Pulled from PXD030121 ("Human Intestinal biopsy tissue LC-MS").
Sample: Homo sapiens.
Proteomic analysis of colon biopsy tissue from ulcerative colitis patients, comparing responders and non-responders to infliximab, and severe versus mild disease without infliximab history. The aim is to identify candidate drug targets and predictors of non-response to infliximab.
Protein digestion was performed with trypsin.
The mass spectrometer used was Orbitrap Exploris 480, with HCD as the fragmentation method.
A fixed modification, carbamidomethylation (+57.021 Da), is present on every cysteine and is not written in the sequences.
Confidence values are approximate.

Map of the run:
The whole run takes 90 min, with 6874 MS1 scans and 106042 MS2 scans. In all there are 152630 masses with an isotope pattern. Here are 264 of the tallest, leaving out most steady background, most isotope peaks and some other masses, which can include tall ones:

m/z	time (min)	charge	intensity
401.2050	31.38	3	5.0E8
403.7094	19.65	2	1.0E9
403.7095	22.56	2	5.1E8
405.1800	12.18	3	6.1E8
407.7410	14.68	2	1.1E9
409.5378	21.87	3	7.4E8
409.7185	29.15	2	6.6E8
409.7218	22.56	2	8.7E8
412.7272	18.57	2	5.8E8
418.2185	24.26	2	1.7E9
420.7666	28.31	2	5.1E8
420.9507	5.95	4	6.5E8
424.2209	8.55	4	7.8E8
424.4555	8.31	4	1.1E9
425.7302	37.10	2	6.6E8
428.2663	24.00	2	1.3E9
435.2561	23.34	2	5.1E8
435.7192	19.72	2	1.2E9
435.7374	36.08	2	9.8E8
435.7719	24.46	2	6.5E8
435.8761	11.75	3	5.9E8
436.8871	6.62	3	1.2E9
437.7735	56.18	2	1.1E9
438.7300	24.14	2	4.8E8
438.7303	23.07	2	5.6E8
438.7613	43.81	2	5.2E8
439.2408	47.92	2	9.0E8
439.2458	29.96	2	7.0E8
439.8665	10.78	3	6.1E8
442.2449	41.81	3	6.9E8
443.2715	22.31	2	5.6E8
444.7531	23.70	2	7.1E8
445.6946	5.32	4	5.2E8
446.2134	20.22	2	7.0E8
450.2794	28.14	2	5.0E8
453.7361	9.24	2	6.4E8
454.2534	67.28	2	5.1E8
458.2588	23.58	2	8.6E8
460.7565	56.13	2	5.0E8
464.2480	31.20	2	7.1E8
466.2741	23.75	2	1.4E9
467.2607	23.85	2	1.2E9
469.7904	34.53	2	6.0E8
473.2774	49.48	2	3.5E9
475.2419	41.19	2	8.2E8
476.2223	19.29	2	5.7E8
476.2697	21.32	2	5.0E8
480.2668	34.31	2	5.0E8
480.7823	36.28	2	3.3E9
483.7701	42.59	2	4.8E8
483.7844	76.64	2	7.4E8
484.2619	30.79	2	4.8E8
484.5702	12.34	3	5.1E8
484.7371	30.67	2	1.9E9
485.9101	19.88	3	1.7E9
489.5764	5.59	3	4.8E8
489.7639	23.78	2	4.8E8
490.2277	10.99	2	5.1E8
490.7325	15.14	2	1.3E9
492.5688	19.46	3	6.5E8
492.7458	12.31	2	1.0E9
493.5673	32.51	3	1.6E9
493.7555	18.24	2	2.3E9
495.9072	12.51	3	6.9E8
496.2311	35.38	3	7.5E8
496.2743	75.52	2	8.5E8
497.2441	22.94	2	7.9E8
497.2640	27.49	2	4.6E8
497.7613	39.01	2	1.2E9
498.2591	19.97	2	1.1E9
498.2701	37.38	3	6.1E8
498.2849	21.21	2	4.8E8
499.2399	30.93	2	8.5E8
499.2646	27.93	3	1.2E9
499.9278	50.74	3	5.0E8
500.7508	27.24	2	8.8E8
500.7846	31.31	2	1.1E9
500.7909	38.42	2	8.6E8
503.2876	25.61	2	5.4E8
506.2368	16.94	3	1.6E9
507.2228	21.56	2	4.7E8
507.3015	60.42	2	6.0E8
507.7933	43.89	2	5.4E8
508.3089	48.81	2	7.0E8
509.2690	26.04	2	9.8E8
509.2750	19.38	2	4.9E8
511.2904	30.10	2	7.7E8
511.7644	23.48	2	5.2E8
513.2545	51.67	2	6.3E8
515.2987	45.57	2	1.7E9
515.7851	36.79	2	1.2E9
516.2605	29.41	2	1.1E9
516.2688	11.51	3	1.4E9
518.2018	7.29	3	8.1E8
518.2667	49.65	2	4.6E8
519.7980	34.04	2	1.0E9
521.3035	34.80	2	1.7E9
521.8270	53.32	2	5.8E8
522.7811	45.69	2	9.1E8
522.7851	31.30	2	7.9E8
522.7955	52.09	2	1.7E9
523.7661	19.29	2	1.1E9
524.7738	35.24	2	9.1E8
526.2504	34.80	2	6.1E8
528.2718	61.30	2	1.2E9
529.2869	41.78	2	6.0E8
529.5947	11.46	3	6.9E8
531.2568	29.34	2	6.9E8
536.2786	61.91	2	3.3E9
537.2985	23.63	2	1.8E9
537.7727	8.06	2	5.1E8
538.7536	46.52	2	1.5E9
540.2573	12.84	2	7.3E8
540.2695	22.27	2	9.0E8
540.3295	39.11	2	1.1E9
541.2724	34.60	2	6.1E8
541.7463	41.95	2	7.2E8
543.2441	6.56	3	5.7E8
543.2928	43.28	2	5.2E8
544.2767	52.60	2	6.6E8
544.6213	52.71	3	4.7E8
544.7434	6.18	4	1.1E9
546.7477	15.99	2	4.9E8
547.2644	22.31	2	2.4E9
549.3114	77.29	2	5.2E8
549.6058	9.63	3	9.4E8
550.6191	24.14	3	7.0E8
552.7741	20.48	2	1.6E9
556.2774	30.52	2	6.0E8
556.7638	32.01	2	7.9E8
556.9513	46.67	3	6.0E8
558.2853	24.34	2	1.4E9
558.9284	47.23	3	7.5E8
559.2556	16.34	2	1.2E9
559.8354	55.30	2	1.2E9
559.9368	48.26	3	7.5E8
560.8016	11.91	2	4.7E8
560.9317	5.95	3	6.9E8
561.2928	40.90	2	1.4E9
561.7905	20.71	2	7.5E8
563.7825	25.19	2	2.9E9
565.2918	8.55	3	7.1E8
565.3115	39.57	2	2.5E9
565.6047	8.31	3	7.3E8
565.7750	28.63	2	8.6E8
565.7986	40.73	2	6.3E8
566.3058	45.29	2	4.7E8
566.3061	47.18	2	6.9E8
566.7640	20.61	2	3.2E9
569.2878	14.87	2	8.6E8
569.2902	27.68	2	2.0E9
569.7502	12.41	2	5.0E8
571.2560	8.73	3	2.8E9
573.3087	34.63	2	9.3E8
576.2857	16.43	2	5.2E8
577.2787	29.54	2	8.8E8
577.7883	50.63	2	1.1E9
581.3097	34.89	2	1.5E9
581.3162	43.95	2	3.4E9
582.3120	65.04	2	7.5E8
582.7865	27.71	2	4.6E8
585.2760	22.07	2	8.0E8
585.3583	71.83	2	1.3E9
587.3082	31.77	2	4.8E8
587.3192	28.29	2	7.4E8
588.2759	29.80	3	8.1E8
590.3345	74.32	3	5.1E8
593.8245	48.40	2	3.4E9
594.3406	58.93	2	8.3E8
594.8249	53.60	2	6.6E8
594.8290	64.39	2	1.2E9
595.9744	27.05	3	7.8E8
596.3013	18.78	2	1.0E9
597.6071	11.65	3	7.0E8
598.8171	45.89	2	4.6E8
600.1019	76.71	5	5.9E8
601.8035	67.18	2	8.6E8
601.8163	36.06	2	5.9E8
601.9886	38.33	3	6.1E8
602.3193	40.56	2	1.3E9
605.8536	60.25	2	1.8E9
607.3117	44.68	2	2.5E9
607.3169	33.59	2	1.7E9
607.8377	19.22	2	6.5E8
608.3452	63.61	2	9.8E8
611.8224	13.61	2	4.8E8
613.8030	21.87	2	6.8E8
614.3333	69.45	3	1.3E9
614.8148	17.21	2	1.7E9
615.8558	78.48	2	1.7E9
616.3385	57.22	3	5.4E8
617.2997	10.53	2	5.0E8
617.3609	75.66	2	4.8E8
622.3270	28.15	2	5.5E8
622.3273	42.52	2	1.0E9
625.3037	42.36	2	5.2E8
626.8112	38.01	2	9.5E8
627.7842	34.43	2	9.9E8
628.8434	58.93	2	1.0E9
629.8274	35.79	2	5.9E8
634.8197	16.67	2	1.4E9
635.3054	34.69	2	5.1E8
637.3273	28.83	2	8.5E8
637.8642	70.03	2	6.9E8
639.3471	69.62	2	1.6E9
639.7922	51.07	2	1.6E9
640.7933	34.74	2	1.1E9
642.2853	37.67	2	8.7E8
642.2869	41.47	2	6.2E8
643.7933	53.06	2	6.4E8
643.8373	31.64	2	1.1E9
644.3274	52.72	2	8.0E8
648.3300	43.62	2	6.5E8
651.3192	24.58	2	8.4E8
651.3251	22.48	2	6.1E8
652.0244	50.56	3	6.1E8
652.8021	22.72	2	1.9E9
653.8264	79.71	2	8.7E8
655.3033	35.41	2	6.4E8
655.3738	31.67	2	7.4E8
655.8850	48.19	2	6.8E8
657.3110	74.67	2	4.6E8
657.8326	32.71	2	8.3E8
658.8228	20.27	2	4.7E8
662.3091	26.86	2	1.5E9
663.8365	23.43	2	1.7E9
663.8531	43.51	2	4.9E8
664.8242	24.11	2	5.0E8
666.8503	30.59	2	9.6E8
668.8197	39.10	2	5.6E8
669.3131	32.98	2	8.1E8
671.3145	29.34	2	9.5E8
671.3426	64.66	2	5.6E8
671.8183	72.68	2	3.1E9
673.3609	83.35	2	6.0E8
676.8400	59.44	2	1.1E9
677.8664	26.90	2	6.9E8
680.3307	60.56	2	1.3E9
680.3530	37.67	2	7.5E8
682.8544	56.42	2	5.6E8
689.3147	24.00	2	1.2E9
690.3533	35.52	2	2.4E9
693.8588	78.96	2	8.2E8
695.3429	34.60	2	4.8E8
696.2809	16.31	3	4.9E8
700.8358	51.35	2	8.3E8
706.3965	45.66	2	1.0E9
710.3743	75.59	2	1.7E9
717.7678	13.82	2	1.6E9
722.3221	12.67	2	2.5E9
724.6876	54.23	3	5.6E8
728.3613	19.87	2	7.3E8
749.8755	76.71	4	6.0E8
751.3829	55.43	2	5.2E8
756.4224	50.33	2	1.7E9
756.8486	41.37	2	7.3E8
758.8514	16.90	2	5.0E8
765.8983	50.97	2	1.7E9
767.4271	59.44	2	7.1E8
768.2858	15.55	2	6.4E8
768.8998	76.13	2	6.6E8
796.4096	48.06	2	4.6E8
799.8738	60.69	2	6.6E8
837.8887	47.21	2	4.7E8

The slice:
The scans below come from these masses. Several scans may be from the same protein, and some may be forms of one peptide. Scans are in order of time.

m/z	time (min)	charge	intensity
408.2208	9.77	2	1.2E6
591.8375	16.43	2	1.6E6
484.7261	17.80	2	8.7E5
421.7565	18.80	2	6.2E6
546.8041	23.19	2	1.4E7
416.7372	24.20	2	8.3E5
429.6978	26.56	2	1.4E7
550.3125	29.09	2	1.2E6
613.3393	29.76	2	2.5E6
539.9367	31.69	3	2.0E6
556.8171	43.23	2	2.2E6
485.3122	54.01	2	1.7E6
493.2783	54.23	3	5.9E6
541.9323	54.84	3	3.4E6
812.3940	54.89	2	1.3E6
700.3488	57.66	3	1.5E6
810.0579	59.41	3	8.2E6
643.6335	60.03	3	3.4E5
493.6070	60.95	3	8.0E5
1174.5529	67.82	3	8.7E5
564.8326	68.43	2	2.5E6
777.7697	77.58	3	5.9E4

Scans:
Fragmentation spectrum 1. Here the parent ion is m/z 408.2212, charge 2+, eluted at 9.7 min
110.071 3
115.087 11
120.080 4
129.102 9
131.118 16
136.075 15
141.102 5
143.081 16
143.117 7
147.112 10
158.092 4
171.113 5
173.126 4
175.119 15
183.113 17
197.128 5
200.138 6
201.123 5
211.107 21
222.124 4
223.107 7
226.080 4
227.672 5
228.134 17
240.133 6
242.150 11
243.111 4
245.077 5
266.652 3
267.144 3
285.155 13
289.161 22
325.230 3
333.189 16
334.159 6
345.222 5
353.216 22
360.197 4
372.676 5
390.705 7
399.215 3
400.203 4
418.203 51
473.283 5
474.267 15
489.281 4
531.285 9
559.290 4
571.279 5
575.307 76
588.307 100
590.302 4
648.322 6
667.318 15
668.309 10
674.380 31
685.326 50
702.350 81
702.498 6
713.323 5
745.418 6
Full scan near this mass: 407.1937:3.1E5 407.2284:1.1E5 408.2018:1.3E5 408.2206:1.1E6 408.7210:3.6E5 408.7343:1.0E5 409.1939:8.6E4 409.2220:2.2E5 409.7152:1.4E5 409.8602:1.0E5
Annotation: 175.119 is y1+ +R; 289.161 is y2+ +N; 418.203 is y3+ +E; 531.285 is y4+ +L; 588.307 is y5+ +G; 702.350 is y6+ +N; 228.134 is b2+ +LN; 285.155 is b3+ +G; 158.092 is y1-NH3+; 571.279 is y5-NH3+; 685.326 is y6-NH3+; 211.107 is b2-NH3+; 267.144 is b3-H2O+; 200.138 is a2+; 399.215 is parent-H2O++; 143.117 is internal GL-CO; 171.113 is internal GL
Candidate sequences:
1. LNGLENR (confident, 99%)
Source protein: Filamin-B (FLNB, O75369)

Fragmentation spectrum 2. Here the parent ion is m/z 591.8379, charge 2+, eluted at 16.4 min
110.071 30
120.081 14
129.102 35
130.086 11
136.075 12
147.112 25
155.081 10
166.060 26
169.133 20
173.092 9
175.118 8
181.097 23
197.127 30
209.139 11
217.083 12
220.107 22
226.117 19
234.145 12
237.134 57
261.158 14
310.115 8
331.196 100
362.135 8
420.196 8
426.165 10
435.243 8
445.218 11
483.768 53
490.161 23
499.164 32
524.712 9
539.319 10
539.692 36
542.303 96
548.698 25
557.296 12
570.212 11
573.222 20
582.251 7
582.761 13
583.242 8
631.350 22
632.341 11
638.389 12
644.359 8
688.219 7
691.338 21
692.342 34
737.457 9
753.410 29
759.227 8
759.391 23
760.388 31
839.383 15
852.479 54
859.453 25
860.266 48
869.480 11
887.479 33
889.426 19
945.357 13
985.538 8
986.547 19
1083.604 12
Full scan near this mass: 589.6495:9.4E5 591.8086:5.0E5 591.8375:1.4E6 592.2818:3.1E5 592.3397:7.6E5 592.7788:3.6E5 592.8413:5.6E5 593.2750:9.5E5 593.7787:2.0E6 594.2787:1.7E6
Annotation: 147.112 is y1+ +K; 234.145 is y2+ +S; 331.196 is y3+ +P; 644.359 is y6+ +VVD; 759.391 is y7+ +D; 887.479 is y8+ +K; 986.547 is y9+ +V; 1083.604 is y10+ +P; 542.303 is y10++; 197.127 is b2+ +VP; 539.319 is b5+ +VKD; 638.389 is b6+ +V; 737.457 is b7+ +V; 852.479 is b8+ +D; 129.102 is y1-H2O+; 130.086 is y1-NH3+; 869.480 is y8-H2O+; 435.243 is y8-H2O++; 261.158 is b5-H2O++; 169.133 is a2+
Candidate sequences:
1. VPVKDVVDPSK (confident, 99%)
Source protein: Filamin-B (FLNB, O75369)

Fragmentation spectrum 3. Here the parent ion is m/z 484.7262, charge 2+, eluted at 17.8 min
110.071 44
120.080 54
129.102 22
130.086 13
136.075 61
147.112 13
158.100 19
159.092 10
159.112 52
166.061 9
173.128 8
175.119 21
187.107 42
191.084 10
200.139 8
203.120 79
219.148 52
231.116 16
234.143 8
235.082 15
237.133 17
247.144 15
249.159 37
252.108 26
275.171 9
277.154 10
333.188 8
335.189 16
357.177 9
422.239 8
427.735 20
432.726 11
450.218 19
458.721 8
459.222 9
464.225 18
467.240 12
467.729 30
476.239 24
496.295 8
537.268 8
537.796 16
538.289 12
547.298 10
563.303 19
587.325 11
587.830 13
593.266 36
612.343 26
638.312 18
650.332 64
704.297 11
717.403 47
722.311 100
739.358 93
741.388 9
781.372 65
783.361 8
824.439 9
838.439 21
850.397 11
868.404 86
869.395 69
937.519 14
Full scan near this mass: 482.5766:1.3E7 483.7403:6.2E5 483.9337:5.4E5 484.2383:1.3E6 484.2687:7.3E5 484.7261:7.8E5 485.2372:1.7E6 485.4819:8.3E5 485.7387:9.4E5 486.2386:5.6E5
Annotation: 175.119 is y1+ +R; 333.188 is y3+ +AS; 464.225 is y4+ +M; 593.266 is y5+ +E; 722.311 is y6+ +E; 247.144 is b2+ +VF; 704.297 is y6-H2O+; 219.148 is a2+; 120.080 is imm(F)
Candidate sequences:
1. VFEEMASR (confident, 99%)
Source protein: Glucocorticoid-induced transcript 1 protein (GLCCI1, Q86VQ1)

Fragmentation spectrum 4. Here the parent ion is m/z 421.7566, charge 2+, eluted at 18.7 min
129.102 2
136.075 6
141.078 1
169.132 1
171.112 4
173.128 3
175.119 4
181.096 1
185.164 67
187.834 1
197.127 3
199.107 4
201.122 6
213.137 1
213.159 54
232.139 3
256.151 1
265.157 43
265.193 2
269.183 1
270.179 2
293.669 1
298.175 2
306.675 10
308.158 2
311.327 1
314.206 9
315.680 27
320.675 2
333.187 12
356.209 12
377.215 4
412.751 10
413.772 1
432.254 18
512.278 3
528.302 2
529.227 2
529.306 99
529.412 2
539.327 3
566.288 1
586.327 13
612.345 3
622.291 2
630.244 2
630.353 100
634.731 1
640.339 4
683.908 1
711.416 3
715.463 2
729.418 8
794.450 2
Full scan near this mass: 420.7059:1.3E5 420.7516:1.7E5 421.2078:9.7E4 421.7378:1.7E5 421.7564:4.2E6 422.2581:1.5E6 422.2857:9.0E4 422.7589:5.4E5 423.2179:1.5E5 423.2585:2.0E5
Annotation: 175.119 is y1+ +R; 232.139 is y2+ +G; 333.187 is y3+ +T; 432.254 is y4+ +V; 529.306 is y5+ +P; 265.157 is y5++; 630.353 is y6+ +T; 315.680 is y6++; 729.418 is y7+ +V; 213.159 is b2+ +LV; 314.206 is b3+ +T; 512.278 is y5-NH3+; 256.151 is y5-H2O++; 612.345 is y6-H2O+; 306.675 is y6-H2O++; 711.416 is y7-H2O+; 356.209 is y7-H2O++; 185.164 is a2+; 412.751 is parent-H2O++; 169.132 is internal PV-CO; 171.112 is internal TP-CO; 173.128 is internal VT-CO; 181.096 is internal TP-H2O; 197.127 is internal PV; 199.107 is internal TP; 201.122 is internal VT; 298.175 is internal VTP
Candidate sequences:
1. LVTPVTGR (confident, 99%)
Source protein: Filamin-B (FLNB, O75369)

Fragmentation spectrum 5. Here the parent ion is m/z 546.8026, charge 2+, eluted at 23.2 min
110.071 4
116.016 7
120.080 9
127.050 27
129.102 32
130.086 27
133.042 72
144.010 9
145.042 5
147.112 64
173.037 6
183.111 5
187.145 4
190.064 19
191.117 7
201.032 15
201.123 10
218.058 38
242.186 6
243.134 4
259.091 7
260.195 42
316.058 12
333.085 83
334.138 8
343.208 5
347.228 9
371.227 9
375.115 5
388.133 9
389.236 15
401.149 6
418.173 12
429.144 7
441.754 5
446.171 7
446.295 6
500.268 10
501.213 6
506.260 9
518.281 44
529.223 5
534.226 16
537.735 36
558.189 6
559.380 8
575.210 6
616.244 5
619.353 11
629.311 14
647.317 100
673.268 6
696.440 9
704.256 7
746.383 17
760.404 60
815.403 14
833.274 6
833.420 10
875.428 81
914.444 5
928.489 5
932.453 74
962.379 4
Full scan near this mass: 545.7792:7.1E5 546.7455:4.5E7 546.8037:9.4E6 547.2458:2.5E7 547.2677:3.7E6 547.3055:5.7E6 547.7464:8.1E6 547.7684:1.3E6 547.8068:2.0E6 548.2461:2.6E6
Annotation: 147.112 is y1+ +K; 260.195 is y2+ +I; 347.228 is y3+ +S; 446.295 is y4+ +V; 559.380 is y5+ +L; 696.440 is y6+ +H; 441.754 is y8++ +GE; 534.226 is b5+; 647.317 is b6+ +L; 746.383 is b7+ +V; 833.420 is b8+ +S; 129.102 is y1-H2O+; 130.086 is y1-NH3+; 242.186 is y2-H2O+; 629.311 is b6-H2O+; 815.403 is b8-H2O+; 928.489 is b9-H2O+; 183.111 is a2+; 110.071 is imm(H)
Candidate sequences:
1. (pyro)-EVGEHLVSIK (leaning, 70%)
2. anything else (doubtful, 30%)
Source protein: Filamin-B (FLNB, O75369), if the peptide is right

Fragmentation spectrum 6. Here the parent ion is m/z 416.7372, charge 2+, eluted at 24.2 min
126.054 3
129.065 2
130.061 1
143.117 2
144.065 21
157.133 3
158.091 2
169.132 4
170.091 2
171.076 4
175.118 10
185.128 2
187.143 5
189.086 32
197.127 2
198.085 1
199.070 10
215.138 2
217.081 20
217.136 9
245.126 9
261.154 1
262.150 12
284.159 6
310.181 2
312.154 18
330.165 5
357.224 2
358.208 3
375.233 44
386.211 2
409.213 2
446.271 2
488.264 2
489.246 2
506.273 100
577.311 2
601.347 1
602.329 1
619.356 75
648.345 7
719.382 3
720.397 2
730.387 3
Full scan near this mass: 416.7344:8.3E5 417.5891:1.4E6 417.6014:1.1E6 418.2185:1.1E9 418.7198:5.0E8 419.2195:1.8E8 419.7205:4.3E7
Annotation: 175.118 is y1+ +R; 375.233 is y3+ +SI; 446.271 is y4+ +A; 577.311 is y5+ +M; 648.345 is y6+ +A; 719.382 is y7+ +A; 185.128 is b2+ +LA; 158.091 is y1-NH3+; 357.224 is y3-H2O+; 358.208 is y3-NH3+; 157.133 is a2+
Candidate sequences:
1. LAAMASIR (confident, 98%)
Source protein: Large ribosomal subunit protein uL13m (MRPL13, Q9BYD1)

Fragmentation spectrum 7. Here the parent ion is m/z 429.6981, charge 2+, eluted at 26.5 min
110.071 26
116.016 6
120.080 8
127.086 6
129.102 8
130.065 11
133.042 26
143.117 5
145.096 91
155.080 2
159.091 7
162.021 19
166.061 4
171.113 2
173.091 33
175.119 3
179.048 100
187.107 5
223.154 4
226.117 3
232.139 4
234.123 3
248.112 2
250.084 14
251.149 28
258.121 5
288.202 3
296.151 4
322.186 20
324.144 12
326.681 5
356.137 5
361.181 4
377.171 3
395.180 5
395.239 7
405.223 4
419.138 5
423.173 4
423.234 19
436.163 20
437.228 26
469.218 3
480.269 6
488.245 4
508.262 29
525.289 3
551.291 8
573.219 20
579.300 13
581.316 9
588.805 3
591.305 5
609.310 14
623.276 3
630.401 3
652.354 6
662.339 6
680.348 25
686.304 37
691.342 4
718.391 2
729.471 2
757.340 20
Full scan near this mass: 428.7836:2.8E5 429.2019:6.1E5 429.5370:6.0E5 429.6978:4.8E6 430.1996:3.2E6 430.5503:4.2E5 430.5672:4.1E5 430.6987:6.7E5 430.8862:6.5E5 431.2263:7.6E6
Annotation: 179.048 is y1+ +C; 250.084 is y2+ +A; 436.163 is y3+ +W; 573.219 is y4+ +H; 686.304 is y5+ +L; 757.340 is y6+ +A; 173.091 is b2+ +TA; 423.234 is b4+ +LH; 609.310 is b5+ +W; 680.348 is b6+ +A; 155.080 is b2-H2O+; 405.223 is b4-H2O+; 591.305 is b5-H2O+; 296.151 is b5-H2O++; 662.339 is b6-H2O+; 145.096 is a2+; 395.239 is a4+; 581.316 is a5+; 652.354 is a6+; 223.154 is internal LH-CO; 251.149 is internal LH; 258.121 is internal WA; 322.186 is internal ALH; 324.144 is internal HW; 395.180 is internal HWA; 437.228 is internal LHW; 508.262 is internal ALHW; 110.071 is imm(H); 133.042 is imm(C(cam)); 159.091 is imm(W)
Candidate sequences:
1. TALHWAC (confident, 99%)
Source protein: 26S proteasome non-ATPase regulatory subunit 10 (PSMD10, O75832) (or a close relative)

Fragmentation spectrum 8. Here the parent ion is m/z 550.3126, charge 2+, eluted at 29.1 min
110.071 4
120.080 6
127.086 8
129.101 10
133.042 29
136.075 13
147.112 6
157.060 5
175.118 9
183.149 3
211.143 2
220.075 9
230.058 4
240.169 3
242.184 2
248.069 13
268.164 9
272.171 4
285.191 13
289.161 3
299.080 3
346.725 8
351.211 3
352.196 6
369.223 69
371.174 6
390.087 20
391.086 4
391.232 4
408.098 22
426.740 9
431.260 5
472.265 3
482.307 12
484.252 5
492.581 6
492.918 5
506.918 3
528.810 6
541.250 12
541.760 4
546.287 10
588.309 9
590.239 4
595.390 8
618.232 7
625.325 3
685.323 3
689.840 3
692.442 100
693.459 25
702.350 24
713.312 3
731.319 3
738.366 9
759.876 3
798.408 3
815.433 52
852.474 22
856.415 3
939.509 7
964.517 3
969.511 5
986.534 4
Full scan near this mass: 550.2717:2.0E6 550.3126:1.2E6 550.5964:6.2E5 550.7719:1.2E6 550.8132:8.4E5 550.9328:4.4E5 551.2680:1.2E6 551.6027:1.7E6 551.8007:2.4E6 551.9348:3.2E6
Compared with scan 1, the neutral mass is about 284.18 Da heavier. Recurring here: scan 1's y1+, y2+, y5+ and y6+.
Annotation: 175.118 is y1+ +R; 289.161 is y2+ +N; 588.309 is y5+ +GLE; 702.350 is y6+ +N; 815.433 is y7+ +L; 986.534 is y8+ +K(carb); 285.191 is b2+ +IK(carb); 685.323 is y6-NH3+; 798.408 is y7-NH3+; 969.511 is y8-NH3+; 268.164 is b2-NH3+
Candidate sequences:
1. IK(carb)LNGLENR (fairly confident, 90%)
Source protein: Filamin-B (FLNB, O75369)

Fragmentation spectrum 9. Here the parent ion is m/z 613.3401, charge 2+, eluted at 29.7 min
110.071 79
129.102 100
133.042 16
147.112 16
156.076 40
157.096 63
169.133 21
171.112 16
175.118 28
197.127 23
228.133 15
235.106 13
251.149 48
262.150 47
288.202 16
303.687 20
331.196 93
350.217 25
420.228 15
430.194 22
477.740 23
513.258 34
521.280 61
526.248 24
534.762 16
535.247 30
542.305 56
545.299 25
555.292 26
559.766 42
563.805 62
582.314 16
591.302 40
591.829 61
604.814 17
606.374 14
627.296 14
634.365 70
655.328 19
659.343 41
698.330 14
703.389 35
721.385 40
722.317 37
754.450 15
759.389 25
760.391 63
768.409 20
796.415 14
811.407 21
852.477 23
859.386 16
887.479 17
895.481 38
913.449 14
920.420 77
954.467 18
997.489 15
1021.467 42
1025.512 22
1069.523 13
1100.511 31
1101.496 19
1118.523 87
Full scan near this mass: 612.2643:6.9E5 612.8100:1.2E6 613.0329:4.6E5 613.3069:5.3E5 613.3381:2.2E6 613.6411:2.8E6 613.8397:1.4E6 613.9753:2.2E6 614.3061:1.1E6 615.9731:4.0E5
Annotation: none
Candidate sequences: unassigned

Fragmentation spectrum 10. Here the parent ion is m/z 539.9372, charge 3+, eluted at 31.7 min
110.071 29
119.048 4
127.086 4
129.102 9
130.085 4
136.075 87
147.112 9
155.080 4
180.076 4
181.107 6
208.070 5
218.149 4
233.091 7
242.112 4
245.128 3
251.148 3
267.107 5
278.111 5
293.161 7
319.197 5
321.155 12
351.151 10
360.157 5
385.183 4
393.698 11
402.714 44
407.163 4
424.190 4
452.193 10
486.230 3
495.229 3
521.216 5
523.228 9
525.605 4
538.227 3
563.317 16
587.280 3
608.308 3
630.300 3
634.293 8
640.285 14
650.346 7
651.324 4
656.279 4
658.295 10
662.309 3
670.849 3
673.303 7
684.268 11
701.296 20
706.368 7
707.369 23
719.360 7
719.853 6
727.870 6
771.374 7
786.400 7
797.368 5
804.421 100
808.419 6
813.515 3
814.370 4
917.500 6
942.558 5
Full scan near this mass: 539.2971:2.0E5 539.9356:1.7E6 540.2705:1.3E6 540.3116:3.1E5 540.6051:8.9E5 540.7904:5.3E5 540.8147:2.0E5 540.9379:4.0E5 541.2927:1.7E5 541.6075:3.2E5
Annotation: 147.112 is y1+ +K; 218.149 is y2+ +A; 319.197 is y3+ +T; 563.317 is y5+ +PF; 650.346 is y6+ +S; 707.369 is y7+ +G; 804.421 is y8+ +P; 402.714 is y8++; 917.500 is y9+ +I; 670.849 is y12++ +DK(carb)H; 727.870 is y13++ +N; 278.111 is b2+ +YN; 701.296 is b5+ +DK(carb)H; 351.151 is b5++; 129.102 is y1-H2O+; 130.085 is y1-NH3+; 719.360 is y13-NH3++; 684.268 is b5-NH3+; 673.303 is a5+; 127.086 is internal PG-CO; 155.080 is internal PG; 242.112 is internal PGS; 245.128 is internal PF; 251.148 is internal HI; 424.190 is internal DK(carb)H; 486.230 is internal PGSPF; 587.280 is internal PGSPFT; 110.071 is imm(H); 136.075 is imm(Y)
Candidate sequences:
1. YNDK(carb)HIPGSPFTAK (fairly confident, 85%)
2. anything else (doubtful, 15%)
Source protein: Filamin-B (FLNB, O75369)

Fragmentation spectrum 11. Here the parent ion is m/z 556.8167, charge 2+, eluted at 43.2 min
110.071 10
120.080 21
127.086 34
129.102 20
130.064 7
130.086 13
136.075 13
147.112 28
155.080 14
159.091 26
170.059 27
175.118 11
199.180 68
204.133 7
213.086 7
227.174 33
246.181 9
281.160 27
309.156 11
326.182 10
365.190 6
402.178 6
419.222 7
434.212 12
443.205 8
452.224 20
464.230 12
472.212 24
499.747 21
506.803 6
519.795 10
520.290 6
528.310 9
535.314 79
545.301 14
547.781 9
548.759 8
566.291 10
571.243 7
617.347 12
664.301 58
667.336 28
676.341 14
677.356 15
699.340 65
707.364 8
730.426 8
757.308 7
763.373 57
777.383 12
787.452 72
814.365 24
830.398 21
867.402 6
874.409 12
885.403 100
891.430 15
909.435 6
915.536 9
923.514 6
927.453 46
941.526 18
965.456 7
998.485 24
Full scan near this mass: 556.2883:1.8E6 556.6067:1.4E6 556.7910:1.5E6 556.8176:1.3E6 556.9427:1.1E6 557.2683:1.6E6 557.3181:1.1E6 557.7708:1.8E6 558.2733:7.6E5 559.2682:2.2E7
Annotation: 147.112 is y1+ +K; 246.181 is y2+ +V; 617.347 is y5+ +EEL; 730.426 is y6+ +L; 787.452 is y7+ +G; 528.310 is y9++ +PK(carb); 155.080 is b2+ +GP; 326.182 is b3+ +K(carb); 129.102 is y1-H2O+; 130.086 is y1-NH3+; 941.526 is y8-NH3+; 519.795 is y9-NH3++; 309.156 is b3-NH3+; 365.190 is b4-H2O+; 127.086 is a2+
Candidate sequences:
1. GPK(carb)GLEELVK (fairly confident, 90%)
Source protein: Filamin-B (FLNB, O75369)

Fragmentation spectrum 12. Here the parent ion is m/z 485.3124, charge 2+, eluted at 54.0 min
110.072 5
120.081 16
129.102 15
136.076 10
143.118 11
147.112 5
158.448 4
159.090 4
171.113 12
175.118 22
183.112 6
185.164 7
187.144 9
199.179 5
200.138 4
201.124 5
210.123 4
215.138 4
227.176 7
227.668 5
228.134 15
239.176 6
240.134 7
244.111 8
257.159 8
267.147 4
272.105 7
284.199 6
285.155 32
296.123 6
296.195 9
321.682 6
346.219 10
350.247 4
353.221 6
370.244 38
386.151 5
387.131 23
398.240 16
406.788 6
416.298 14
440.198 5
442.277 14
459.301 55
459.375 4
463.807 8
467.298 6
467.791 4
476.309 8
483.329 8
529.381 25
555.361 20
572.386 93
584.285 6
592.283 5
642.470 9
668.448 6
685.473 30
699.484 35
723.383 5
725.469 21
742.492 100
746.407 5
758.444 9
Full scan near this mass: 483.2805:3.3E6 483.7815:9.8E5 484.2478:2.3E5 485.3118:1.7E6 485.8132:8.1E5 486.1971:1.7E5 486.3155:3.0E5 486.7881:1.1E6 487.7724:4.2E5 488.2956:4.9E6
Annotation: 175.118 is y1+ +R; 346.219 is y2+ +K(carb); 459.301 is y3+ +L; 572.386 is y4+ +I; 685.473 is y5+ +L; 742.492 is y6+ +G; 228.134 is b3+ +GGL; 285.155 is b4+ +G; 398.240 is b5+ +L; 442.277 is y3-NH3+; 555.361 is y4-NH3+; 668.448 is y5-NH3+; 725.469 is y6-NH3+; 210.123 is b3-H2O+; 267.147 is b4-H2O+; 200.138 is a3+; 257.159 is a4+; 370.244 is a5+; 476.309 is parent-H2O++; 143.118 is internal GL-CO; 171.113 is internal GL; 199.179 is internal LI-CO; 227.176 is internal LI; 284.199 is internal LGL
Candidate sequences:
1. GGLGLILK(carb)R (fairly confident, 90%)
Source protein: 26S proteasome non-ATPase regulatory subunit 10 (PSMD10, O75832)

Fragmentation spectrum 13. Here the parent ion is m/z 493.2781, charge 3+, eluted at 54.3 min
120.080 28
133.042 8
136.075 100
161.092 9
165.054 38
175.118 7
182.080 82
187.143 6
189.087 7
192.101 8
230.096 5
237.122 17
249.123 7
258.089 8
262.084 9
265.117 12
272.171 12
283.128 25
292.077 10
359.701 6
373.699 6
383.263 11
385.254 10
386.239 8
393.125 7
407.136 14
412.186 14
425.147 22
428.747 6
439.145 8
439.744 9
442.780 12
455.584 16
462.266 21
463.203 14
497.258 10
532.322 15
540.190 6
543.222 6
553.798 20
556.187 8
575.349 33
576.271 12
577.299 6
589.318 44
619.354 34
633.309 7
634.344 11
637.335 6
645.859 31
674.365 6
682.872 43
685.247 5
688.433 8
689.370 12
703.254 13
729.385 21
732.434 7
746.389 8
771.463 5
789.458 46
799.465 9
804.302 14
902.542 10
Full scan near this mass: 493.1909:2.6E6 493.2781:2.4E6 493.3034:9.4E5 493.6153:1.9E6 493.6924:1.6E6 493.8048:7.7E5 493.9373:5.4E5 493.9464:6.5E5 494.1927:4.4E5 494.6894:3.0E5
Annotation: 175.118 is y1+ +R; 272.171 is y2+ +P; 385.254 is y3+ +I; 532.322 is y4+ +F; 619.354 is y5+ +S; 732.434 is y6+ +I; 789.458 is y7+ +G; 902.542 is y8+ +I; 634.344 is y11++ +NNH; 682.872 is y12++ +P; 455.584 is y12+++; 689.370 is b6+; 746.389 is b7+ +G; 373.699 is b7++; 674.365 is y12-NH3++; 463.203 is internal PNNH; 633.309 is internal PNNHIG; 120.080 is imm(F)
Candidate sequences:
1. LPNNHIGISFIPR (confident, 99%)
Source protein: Filamin-B (FLNB, O75369)

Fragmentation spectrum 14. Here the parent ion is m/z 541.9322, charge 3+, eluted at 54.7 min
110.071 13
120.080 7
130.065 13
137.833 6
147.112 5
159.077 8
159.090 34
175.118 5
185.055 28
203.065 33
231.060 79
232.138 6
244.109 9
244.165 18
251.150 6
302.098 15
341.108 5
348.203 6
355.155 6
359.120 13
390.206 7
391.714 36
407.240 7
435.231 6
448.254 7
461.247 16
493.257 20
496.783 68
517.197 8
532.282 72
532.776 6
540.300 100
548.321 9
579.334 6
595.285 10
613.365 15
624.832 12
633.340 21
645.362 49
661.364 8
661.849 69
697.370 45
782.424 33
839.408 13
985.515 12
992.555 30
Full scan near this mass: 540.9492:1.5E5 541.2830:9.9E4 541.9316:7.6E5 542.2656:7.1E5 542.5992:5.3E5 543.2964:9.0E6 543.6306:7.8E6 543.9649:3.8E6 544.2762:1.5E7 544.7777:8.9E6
Annotation: 175.118 is y1+ +R; 232.138 is y2+ +G; 390.206 is y4+ +SA; 461.247 is y5+ +A; 532.282 is y6+ +A; 645.362 is y7+ +I; 782.424 is y8+ +H; 391.714 is y8++; 448.254 is y9++ +L; 992.555 is y10+ +P; 496.783 is y10++; 540.300 is y11++ +S; 633.340 is y12++ +W; 661.849 is y13++ +G; 697.370 is y14++ +A; 231.060 is b2+ +DD; 302.098 is b3+ +A; 359.120 is b4+ +G; 624.832 is y12-NH3++; 341.108 is b4-H2O+; 203.065 is a2+; 159.077 is internal AS; 244.109 is internal GW; 251.150 is internal LH; 348.203 is internal PLH; 435.231 is internal SPLH; 110.071 is imm(H); 159.090 is imm(W)
Candidate sequences:
1. DDAGWSPLHIAASAGR (confident, 99%)
Source protein: 26S proteasome non-ATPase regulatory subunit 10 (PSMD10, O75832)

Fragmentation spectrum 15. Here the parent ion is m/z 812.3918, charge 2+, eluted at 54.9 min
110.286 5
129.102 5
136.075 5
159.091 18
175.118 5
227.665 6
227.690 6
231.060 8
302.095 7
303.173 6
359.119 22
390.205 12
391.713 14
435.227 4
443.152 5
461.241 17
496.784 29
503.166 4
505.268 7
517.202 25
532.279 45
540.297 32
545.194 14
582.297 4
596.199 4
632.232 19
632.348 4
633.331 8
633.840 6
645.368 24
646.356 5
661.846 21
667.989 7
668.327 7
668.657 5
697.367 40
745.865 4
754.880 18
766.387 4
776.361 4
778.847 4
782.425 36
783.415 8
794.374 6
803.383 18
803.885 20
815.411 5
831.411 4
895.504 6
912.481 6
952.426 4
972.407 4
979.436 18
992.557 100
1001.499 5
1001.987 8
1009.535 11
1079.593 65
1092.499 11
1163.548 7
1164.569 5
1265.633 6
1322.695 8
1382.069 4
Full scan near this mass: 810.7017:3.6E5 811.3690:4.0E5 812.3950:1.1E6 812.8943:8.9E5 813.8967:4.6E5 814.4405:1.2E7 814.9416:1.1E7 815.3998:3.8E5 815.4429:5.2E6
Same neutral mass as scan 14, at another charge and at about the same time. The peaks in common include scan 14's y8+, y8++, y10+, y10++, y11++, y12++, y13++ and y14++.
Annotation: 175.118 is y1+ +R; 303.173 is y3+ +AG; 390.205 is y4+ +S; 461.241 is y5+ +A; 532.279 is y6+ +A; 645.368 is y7+ +I; 782.425 is y8+ +H; 391.713 is y8++; 895.504 is y9+ +L; 992.557 is y10+ +P; 496.784 is y10++; 1079.593 is y11+ +S; 540.297 is y11++; 633.331 is y12++ +W; 1322.695 is y13+ +G; 661.846 is y13++; 697.367 is y14++ +A; 754.880 is y15++ +D; 231.060 is b2+ +DD; 302.095 is b3+ +A; 359.119 is b4+ +G; 545.194 is b5+ +W; 632.232 is b6+ +S; 979.436 is b9+ +PLH; 1092.499 is b10+ +I; 1163.548 is b11+ +A; 745.865 is y15-H2O++; 517.202 is a5+; 803.383 is parent-H2O++; 803.885 is parent-NH3++; 159.091 is imm(W)
Candidate sequences:
1. DDAGWSPLHIAASAGR (confident, 99%)
Source protein: 26S proteasome non-ATPase regulatory subunit 10 (PSMD10, O75832)

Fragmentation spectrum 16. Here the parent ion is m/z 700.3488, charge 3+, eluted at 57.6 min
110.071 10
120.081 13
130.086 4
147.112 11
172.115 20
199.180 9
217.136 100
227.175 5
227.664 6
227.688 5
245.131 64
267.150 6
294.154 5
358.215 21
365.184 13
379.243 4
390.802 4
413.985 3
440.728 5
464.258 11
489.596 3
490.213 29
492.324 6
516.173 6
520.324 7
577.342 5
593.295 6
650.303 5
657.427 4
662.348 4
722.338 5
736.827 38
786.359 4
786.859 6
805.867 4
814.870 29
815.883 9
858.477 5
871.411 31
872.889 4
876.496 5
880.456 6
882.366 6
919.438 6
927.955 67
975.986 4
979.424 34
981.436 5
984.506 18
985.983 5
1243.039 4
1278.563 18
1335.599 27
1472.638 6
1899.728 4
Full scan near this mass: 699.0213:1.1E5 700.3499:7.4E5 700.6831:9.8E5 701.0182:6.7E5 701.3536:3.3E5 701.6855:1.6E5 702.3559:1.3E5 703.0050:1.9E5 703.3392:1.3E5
Annotation: 147.112 is y1+ +K; 365.184 is y3+ +SM; 593.295 is y5+ +EV; 722.338 is y6+ +E; 882.366 is y7+ +C; 979.424 is y8+ +P; 490.213 is y8++; 1278.563 is y11+ +PTT; 1335.599 is y12+ +G; 1472.638 is y13+ +H; 736.827 is y13++; 786.359 is y14++ +V; 814.870 is y15++ +G; 871.411 is y16++ +I; 927.955 is y17++ +L; 984.506 is y18++ +L; 245.131 is b2+ +ML; 358.215 is b3+ +L; 130.086 is y1-NH3+; 805.867 is y15-H2O++; 919.438 is y17-NH3++; 975.986 is y18-NH3++; 217.136 is a2+; 199.180 is internal LL-CO; 227.175 is internal LL; 294.154 is internal GVH; 516.173 is internal PCEE; 110.071 is imm(H); 786.859 is y14++ 13C
Candidate sequences:
1. MLLIGVHGPTTPCEEVSMK (confident, 99%)
Source protein: Filamin-B (FLNB, O75369)

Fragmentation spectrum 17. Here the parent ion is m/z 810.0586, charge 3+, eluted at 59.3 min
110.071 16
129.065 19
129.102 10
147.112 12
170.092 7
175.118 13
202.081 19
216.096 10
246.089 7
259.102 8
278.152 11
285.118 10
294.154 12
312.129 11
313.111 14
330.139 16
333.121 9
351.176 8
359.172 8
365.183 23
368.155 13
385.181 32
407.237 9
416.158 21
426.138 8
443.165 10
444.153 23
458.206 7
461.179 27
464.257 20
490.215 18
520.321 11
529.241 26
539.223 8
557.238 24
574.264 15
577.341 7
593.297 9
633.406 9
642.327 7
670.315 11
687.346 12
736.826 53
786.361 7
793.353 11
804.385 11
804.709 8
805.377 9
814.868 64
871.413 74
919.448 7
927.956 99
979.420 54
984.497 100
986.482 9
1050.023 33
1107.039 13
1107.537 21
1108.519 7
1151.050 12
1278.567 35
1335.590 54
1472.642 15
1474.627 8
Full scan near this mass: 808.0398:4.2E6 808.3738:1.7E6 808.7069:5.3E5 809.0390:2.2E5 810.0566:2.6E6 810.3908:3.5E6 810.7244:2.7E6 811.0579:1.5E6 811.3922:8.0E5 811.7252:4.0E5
Compared with scan 16, this peptide measures about 329.13 Da heavier. Shared peaks include that scan's y12+, y13+, y13++, y14++, y15++, y16++, y17++ and y18++. Shifted by that mass: scan 16's b2+ to 574.264 (b6+ here), b3+ to 687.346 (b7+ here).
Annotation: 147.112 is y1+ +K; 278.152 is y2+ +M; 365.183 is y3+ +S; 464.257 is y4+ +V; 593.297 is y5+ +E; 979.420 is y8+ +PCE; 490.215 is y8++; 1278.567 is y11+ +PTT; 1335.590 is y12+ +G; 1472.642 is y13+ +H; 736.826 is y13++; 786.361 is y14++ +V; 814.868 is y15++ +G; 871.413 is y16++ +I; 927.956 is y17++ +L; 984.497 is y18++ +L; 1050.023 is y19++ +M; 1107.039 is y20++ +N; 129.065 is b2+ +AG; 216.096 is b3+ +S; 330.139 is b4+ +N; 461.179 is b5+ +M; 574.264 is b6+ +L; 687.346 is b7+ +L; 129.102 is y1-H2O+; 919.448 is y17-NH3++; 312.129 is b4-H2O+; 313.111 is b4-NH3+; 443.165 is b5-H2O+; 444.153 is b5-NH3+; 557.238 is b6-NH3+; 670.315 is b7-NH3+; 804.385 is parent-NH3+++; 202.081 is internal SN; 246.089 is internal NM; 259.102 is internal GSN; 294.154 is internal GVH; 333.121 is internal SNM; 351.176 is internal GVHG; 359.172 is internal NML; 407.237 is internal IGVH; 110.071 is imm(H); 1107.537 is y20++ 13C
Candidate sequences:
1. AGSNMLLIGVHGPTTPCEEVSMK (confident, 99%)
Source protein: Filamin-B (FLNB, O75369)

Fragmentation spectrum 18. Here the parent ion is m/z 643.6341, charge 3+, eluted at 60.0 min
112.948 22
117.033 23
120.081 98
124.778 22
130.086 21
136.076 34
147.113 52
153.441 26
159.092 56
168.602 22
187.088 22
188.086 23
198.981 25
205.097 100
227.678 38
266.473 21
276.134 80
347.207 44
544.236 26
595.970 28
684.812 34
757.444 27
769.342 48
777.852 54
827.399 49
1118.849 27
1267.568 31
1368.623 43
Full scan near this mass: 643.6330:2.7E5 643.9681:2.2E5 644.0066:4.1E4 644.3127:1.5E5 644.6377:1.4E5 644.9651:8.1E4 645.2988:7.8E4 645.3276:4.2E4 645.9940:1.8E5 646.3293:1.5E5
Annotation: 147.113 is y1+ +K; 827.399 is y6+; 1267.568 is y11+; 1368.623 is y12+ +T; 684.812 is y12++; 777.852 is y13++ +W; 205.097 is b2+ +FG; 276.134 is b3+ +A; 130.086 is y1-NH3+; 769.342 is y13-NH3++; 187.088 is b2-H2O+; 120.081 is imm(F); 159.092 is imm(W)
Candidate sequences:
1. FGAVWTGDNT(-h2o)AEWDHLK (doubtful, 15%)
2. FGAVWTGD(-h2o)NTAEWDHLK (doubtful, 15%)
3. anything else (leaning, 70%)
Localization is not certain.
Source protein: Neutral alpha-glucosidase AB (GANAB, Q14697), if the peptide is right

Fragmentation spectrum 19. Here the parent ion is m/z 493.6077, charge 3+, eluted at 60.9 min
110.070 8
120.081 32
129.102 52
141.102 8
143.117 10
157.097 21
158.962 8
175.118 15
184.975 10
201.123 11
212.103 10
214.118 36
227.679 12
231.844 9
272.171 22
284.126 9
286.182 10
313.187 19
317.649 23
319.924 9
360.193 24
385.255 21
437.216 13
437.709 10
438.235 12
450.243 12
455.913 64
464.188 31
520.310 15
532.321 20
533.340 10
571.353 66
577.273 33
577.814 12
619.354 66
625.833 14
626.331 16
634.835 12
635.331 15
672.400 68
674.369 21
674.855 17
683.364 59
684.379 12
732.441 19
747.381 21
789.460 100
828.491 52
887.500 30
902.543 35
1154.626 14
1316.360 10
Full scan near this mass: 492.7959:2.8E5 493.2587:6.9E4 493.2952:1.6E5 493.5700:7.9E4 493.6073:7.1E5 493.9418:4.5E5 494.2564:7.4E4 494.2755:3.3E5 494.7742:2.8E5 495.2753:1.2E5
Against scan 13, the neutral mass is about 0.99 Da heavier. Recurring here: that scan's y1+, y2+, y3+, y4+, y5+, y6+, y7+ and y8+. Shifted by that mass, divided by the ion's charge: scan 13's b7+ to 747.381, y11++ to 634.835, y12++ to 683.364, y12+++ to 455.913.
Annotation: 175.118 is y1+ +R; 272.171 is y2+ +P; 385.255 is y3+ +I; 532.321 is y4+ +F; 619.354 is y5+ +S; 732.441 is y6+ +I; 789.460 is y7+ +G; 902.543 is y8+ +I; 520.310 is y9++ +H; 1154.626 is y10+ +N(deam); 577.814 is y10++; 634.835 is y11++ +N; 683.364 is y12++ +P; 455.913 is y12+++; 577.273 is b5+; 747.381 is b7+ +IG; 625.833 is y11-H2O++; 626.331 is y11-NH3++; 674.855 is y12-NH3++; 201.123 is internal IS; 212.103 is internal PN; 464.188 is internal PNN(deam)H; 110.070 is imm(H); 120.081 is imm(F); 635.331 is y11++ 13C
Candidate sequences:
1. LPNN(deam)HIGISFIPR (fairly confident, 90%)
2. LPN(deam)NHIGISFIPR (doubtful, 5%)
Localization is not certain.
Source protein: Filamin-B (FLNB, O75369)

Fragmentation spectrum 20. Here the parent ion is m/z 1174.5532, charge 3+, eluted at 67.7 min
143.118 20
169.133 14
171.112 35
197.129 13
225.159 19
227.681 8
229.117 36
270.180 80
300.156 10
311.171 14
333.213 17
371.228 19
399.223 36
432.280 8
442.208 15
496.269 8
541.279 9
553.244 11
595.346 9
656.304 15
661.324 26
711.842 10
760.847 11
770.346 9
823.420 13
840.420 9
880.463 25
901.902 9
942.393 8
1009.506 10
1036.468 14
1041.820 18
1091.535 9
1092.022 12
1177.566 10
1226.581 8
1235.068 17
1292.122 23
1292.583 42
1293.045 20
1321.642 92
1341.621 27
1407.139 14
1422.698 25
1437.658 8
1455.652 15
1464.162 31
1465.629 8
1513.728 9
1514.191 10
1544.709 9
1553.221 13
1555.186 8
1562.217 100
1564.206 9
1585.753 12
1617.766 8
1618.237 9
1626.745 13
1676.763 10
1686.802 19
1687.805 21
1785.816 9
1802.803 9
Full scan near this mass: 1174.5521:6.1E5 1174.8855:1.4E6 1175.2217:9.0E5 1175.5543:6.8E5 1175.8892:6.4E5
Annotation: none
Candidate sequences: unknown

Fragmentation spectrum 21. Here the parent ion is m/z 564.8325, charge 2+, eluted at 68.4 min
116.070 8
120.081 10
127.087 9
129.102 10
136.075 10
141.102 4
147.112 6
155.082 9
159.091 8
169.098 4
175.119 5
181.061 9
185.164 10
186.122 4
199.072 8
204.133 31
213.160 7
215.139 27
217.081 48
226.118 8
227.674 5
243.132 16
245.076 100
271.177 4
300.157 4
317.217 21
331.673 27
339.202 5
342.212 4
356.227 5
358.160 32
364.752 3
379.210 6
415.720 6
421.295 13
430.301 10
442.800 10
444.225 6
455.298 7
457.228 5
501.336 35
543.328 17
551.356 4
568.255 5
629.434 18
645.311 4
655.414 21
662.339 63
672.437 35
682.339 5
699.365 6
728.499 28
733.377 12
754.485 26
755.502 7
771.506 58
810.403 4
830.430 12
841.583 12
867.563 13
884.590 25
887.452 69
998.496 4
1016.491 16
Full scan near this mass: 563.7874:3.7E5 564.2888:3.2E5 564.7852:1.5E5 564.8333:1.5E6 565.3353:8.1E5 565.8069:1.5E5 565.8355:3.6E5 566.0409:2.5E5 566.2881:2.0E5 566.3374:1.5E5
Annotation: 147.112 is y1+ +K; 204.133 is y2+ +G; 317.217 is y3+ +L; 430.301 is y4+ +L; 501.336 is y5+ +A; 672.437 is y6+ +K(carb); 771.506 is y7+ +V; 884.590 is y8+ +I; 442.800 is y8++; 245.076 is b2+ +DE; 358.160 is b3+ +I; 457.228 is b4+ +V; 699.365 is b6+ +K(carb)A; 129.102 is y1-H2O+; 186.122 is y2-H2O+; 655.414 is y6-NH3+; 754.485 is y7-NH3+; 867.563 is y8-NH3+; 682.339 is b6-NH3+; 217.081 is a2+; 185.164 is internal IV-CO; 213.160 is internal IV; 215.139 is internal EI-CO; 243.132 is internal EI; 271.177 is internal VK(carb); 342.212 is internal VK(carb)A; 356.227 is internal K(carb)AL; 455.298 is internal IVK(carb)A
Candidate sequences:
1. DEIVK(carb)ALLGK (fairly confident, 90%)
Source protein: 26S proteasome non-ATPase regulatory subunit 10 (PSMD10, O75832)

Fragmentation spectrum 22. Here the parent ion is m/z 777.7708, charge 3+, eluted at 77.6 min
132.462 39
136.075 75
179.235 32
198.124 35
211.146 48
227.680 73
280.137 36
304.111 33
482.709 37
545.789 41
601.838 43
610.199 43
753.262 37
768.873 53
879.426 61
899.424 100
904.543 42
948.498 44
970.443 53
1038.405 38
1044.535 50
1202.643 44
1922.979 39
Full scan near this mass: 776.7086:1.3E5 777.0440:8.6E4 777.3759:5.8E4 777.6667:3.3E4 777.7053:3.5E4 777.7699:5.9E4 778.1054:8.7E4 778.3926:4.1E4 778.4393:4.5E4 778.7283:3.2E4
Annotation: 879.426 is y8+; 1202.643 is y11+ +PLL; 211.146 is b2+ +LP; 904.543 is b8+
Candidate sequences:
1. LPLLPELQPQPLLPQHDSPAK (tentative, 60%)
2. anything else (tentative, 40%)
Source protein: Pantothenate kinase 1 (PANK1, Q8TE04), if the peptide is right

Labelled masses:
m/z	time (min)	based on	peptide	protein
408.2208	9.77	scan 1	LNGLENR	FLNB
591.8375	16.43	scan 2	VPVKDVVDPSK	FLNB
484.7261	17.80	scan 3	VFEEMASR	GLCCI1
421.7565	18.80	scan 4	LVTPVTGR	FLNB
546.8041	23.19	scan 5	(pyro)-EVGEHLVSIK (uncertain)	FLNB, if the peptide is right
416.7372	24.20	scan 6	LAAMASIR	MRPL13
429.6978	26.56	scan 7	TALHWAC	PSMD10 (or a close relative)
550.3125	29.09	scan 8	IK(carb)LNGLENR	FLNB
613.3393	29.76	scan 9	unknown	-
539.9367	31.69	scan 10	YNDK(carb)HIPGSPFTAK	FLNB
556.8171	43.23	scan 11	GPK(carb)GLEELVK	FLNB
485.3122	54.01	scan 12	GGLGLILK(carb)R	PSMD10
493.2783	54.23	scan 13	LPNNHIGISFIPR	FLNB
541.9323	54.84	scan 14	DDAGWSPLHIAASAGR	PSMD10
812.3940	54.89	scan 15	DDAGWSPLHIAASAGR	PSMD10
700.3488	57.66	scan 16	MLLIGVHGPTTPCEEVSMK	FLNB
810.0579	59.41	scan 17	AGSNMLLIGVHGPTTPCEEVSMK	FLNB
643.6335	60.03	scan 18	FGAVWTGDNT(-h2o)AEWDHLK (only a guess)	GANAB, if the peptide is right
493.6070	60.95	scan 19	LPNN(deam)HIGISFIPR (site uncertain)	FLNB
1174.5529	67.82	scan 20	unknown	-
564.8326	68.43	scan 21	DEIVK(carb)ALLGK	PSMD10
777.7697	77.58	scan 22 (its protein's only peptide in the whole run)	LPLLPELQPQPLLPQHDSPAK (uncertain)	PANK1, if the peptide is right (rests on one peptide)

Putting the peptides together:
- Scans 1, 2, 4, 8, 10, 11, 13, 16, 17 and 19: 9 peptides of Filamin-B (FLNB, O75369). These scans cover residues 493-502, 947-955, 992-999, 1413-1423, 1894-1907, 1957-1969 and 2540-2562 of its 2602 residues. Scan 5 may belong here too.
- Scans 7, 12, 14, 15 and 21: 4 peptides of 26S proteasome non-ATPase regulatory subunit 10 (PSMD10, O75832). These scans cover residues 42-48, 70-95 and 214-222 of its 226 residues. 1 of the peptides could also come from a close relative.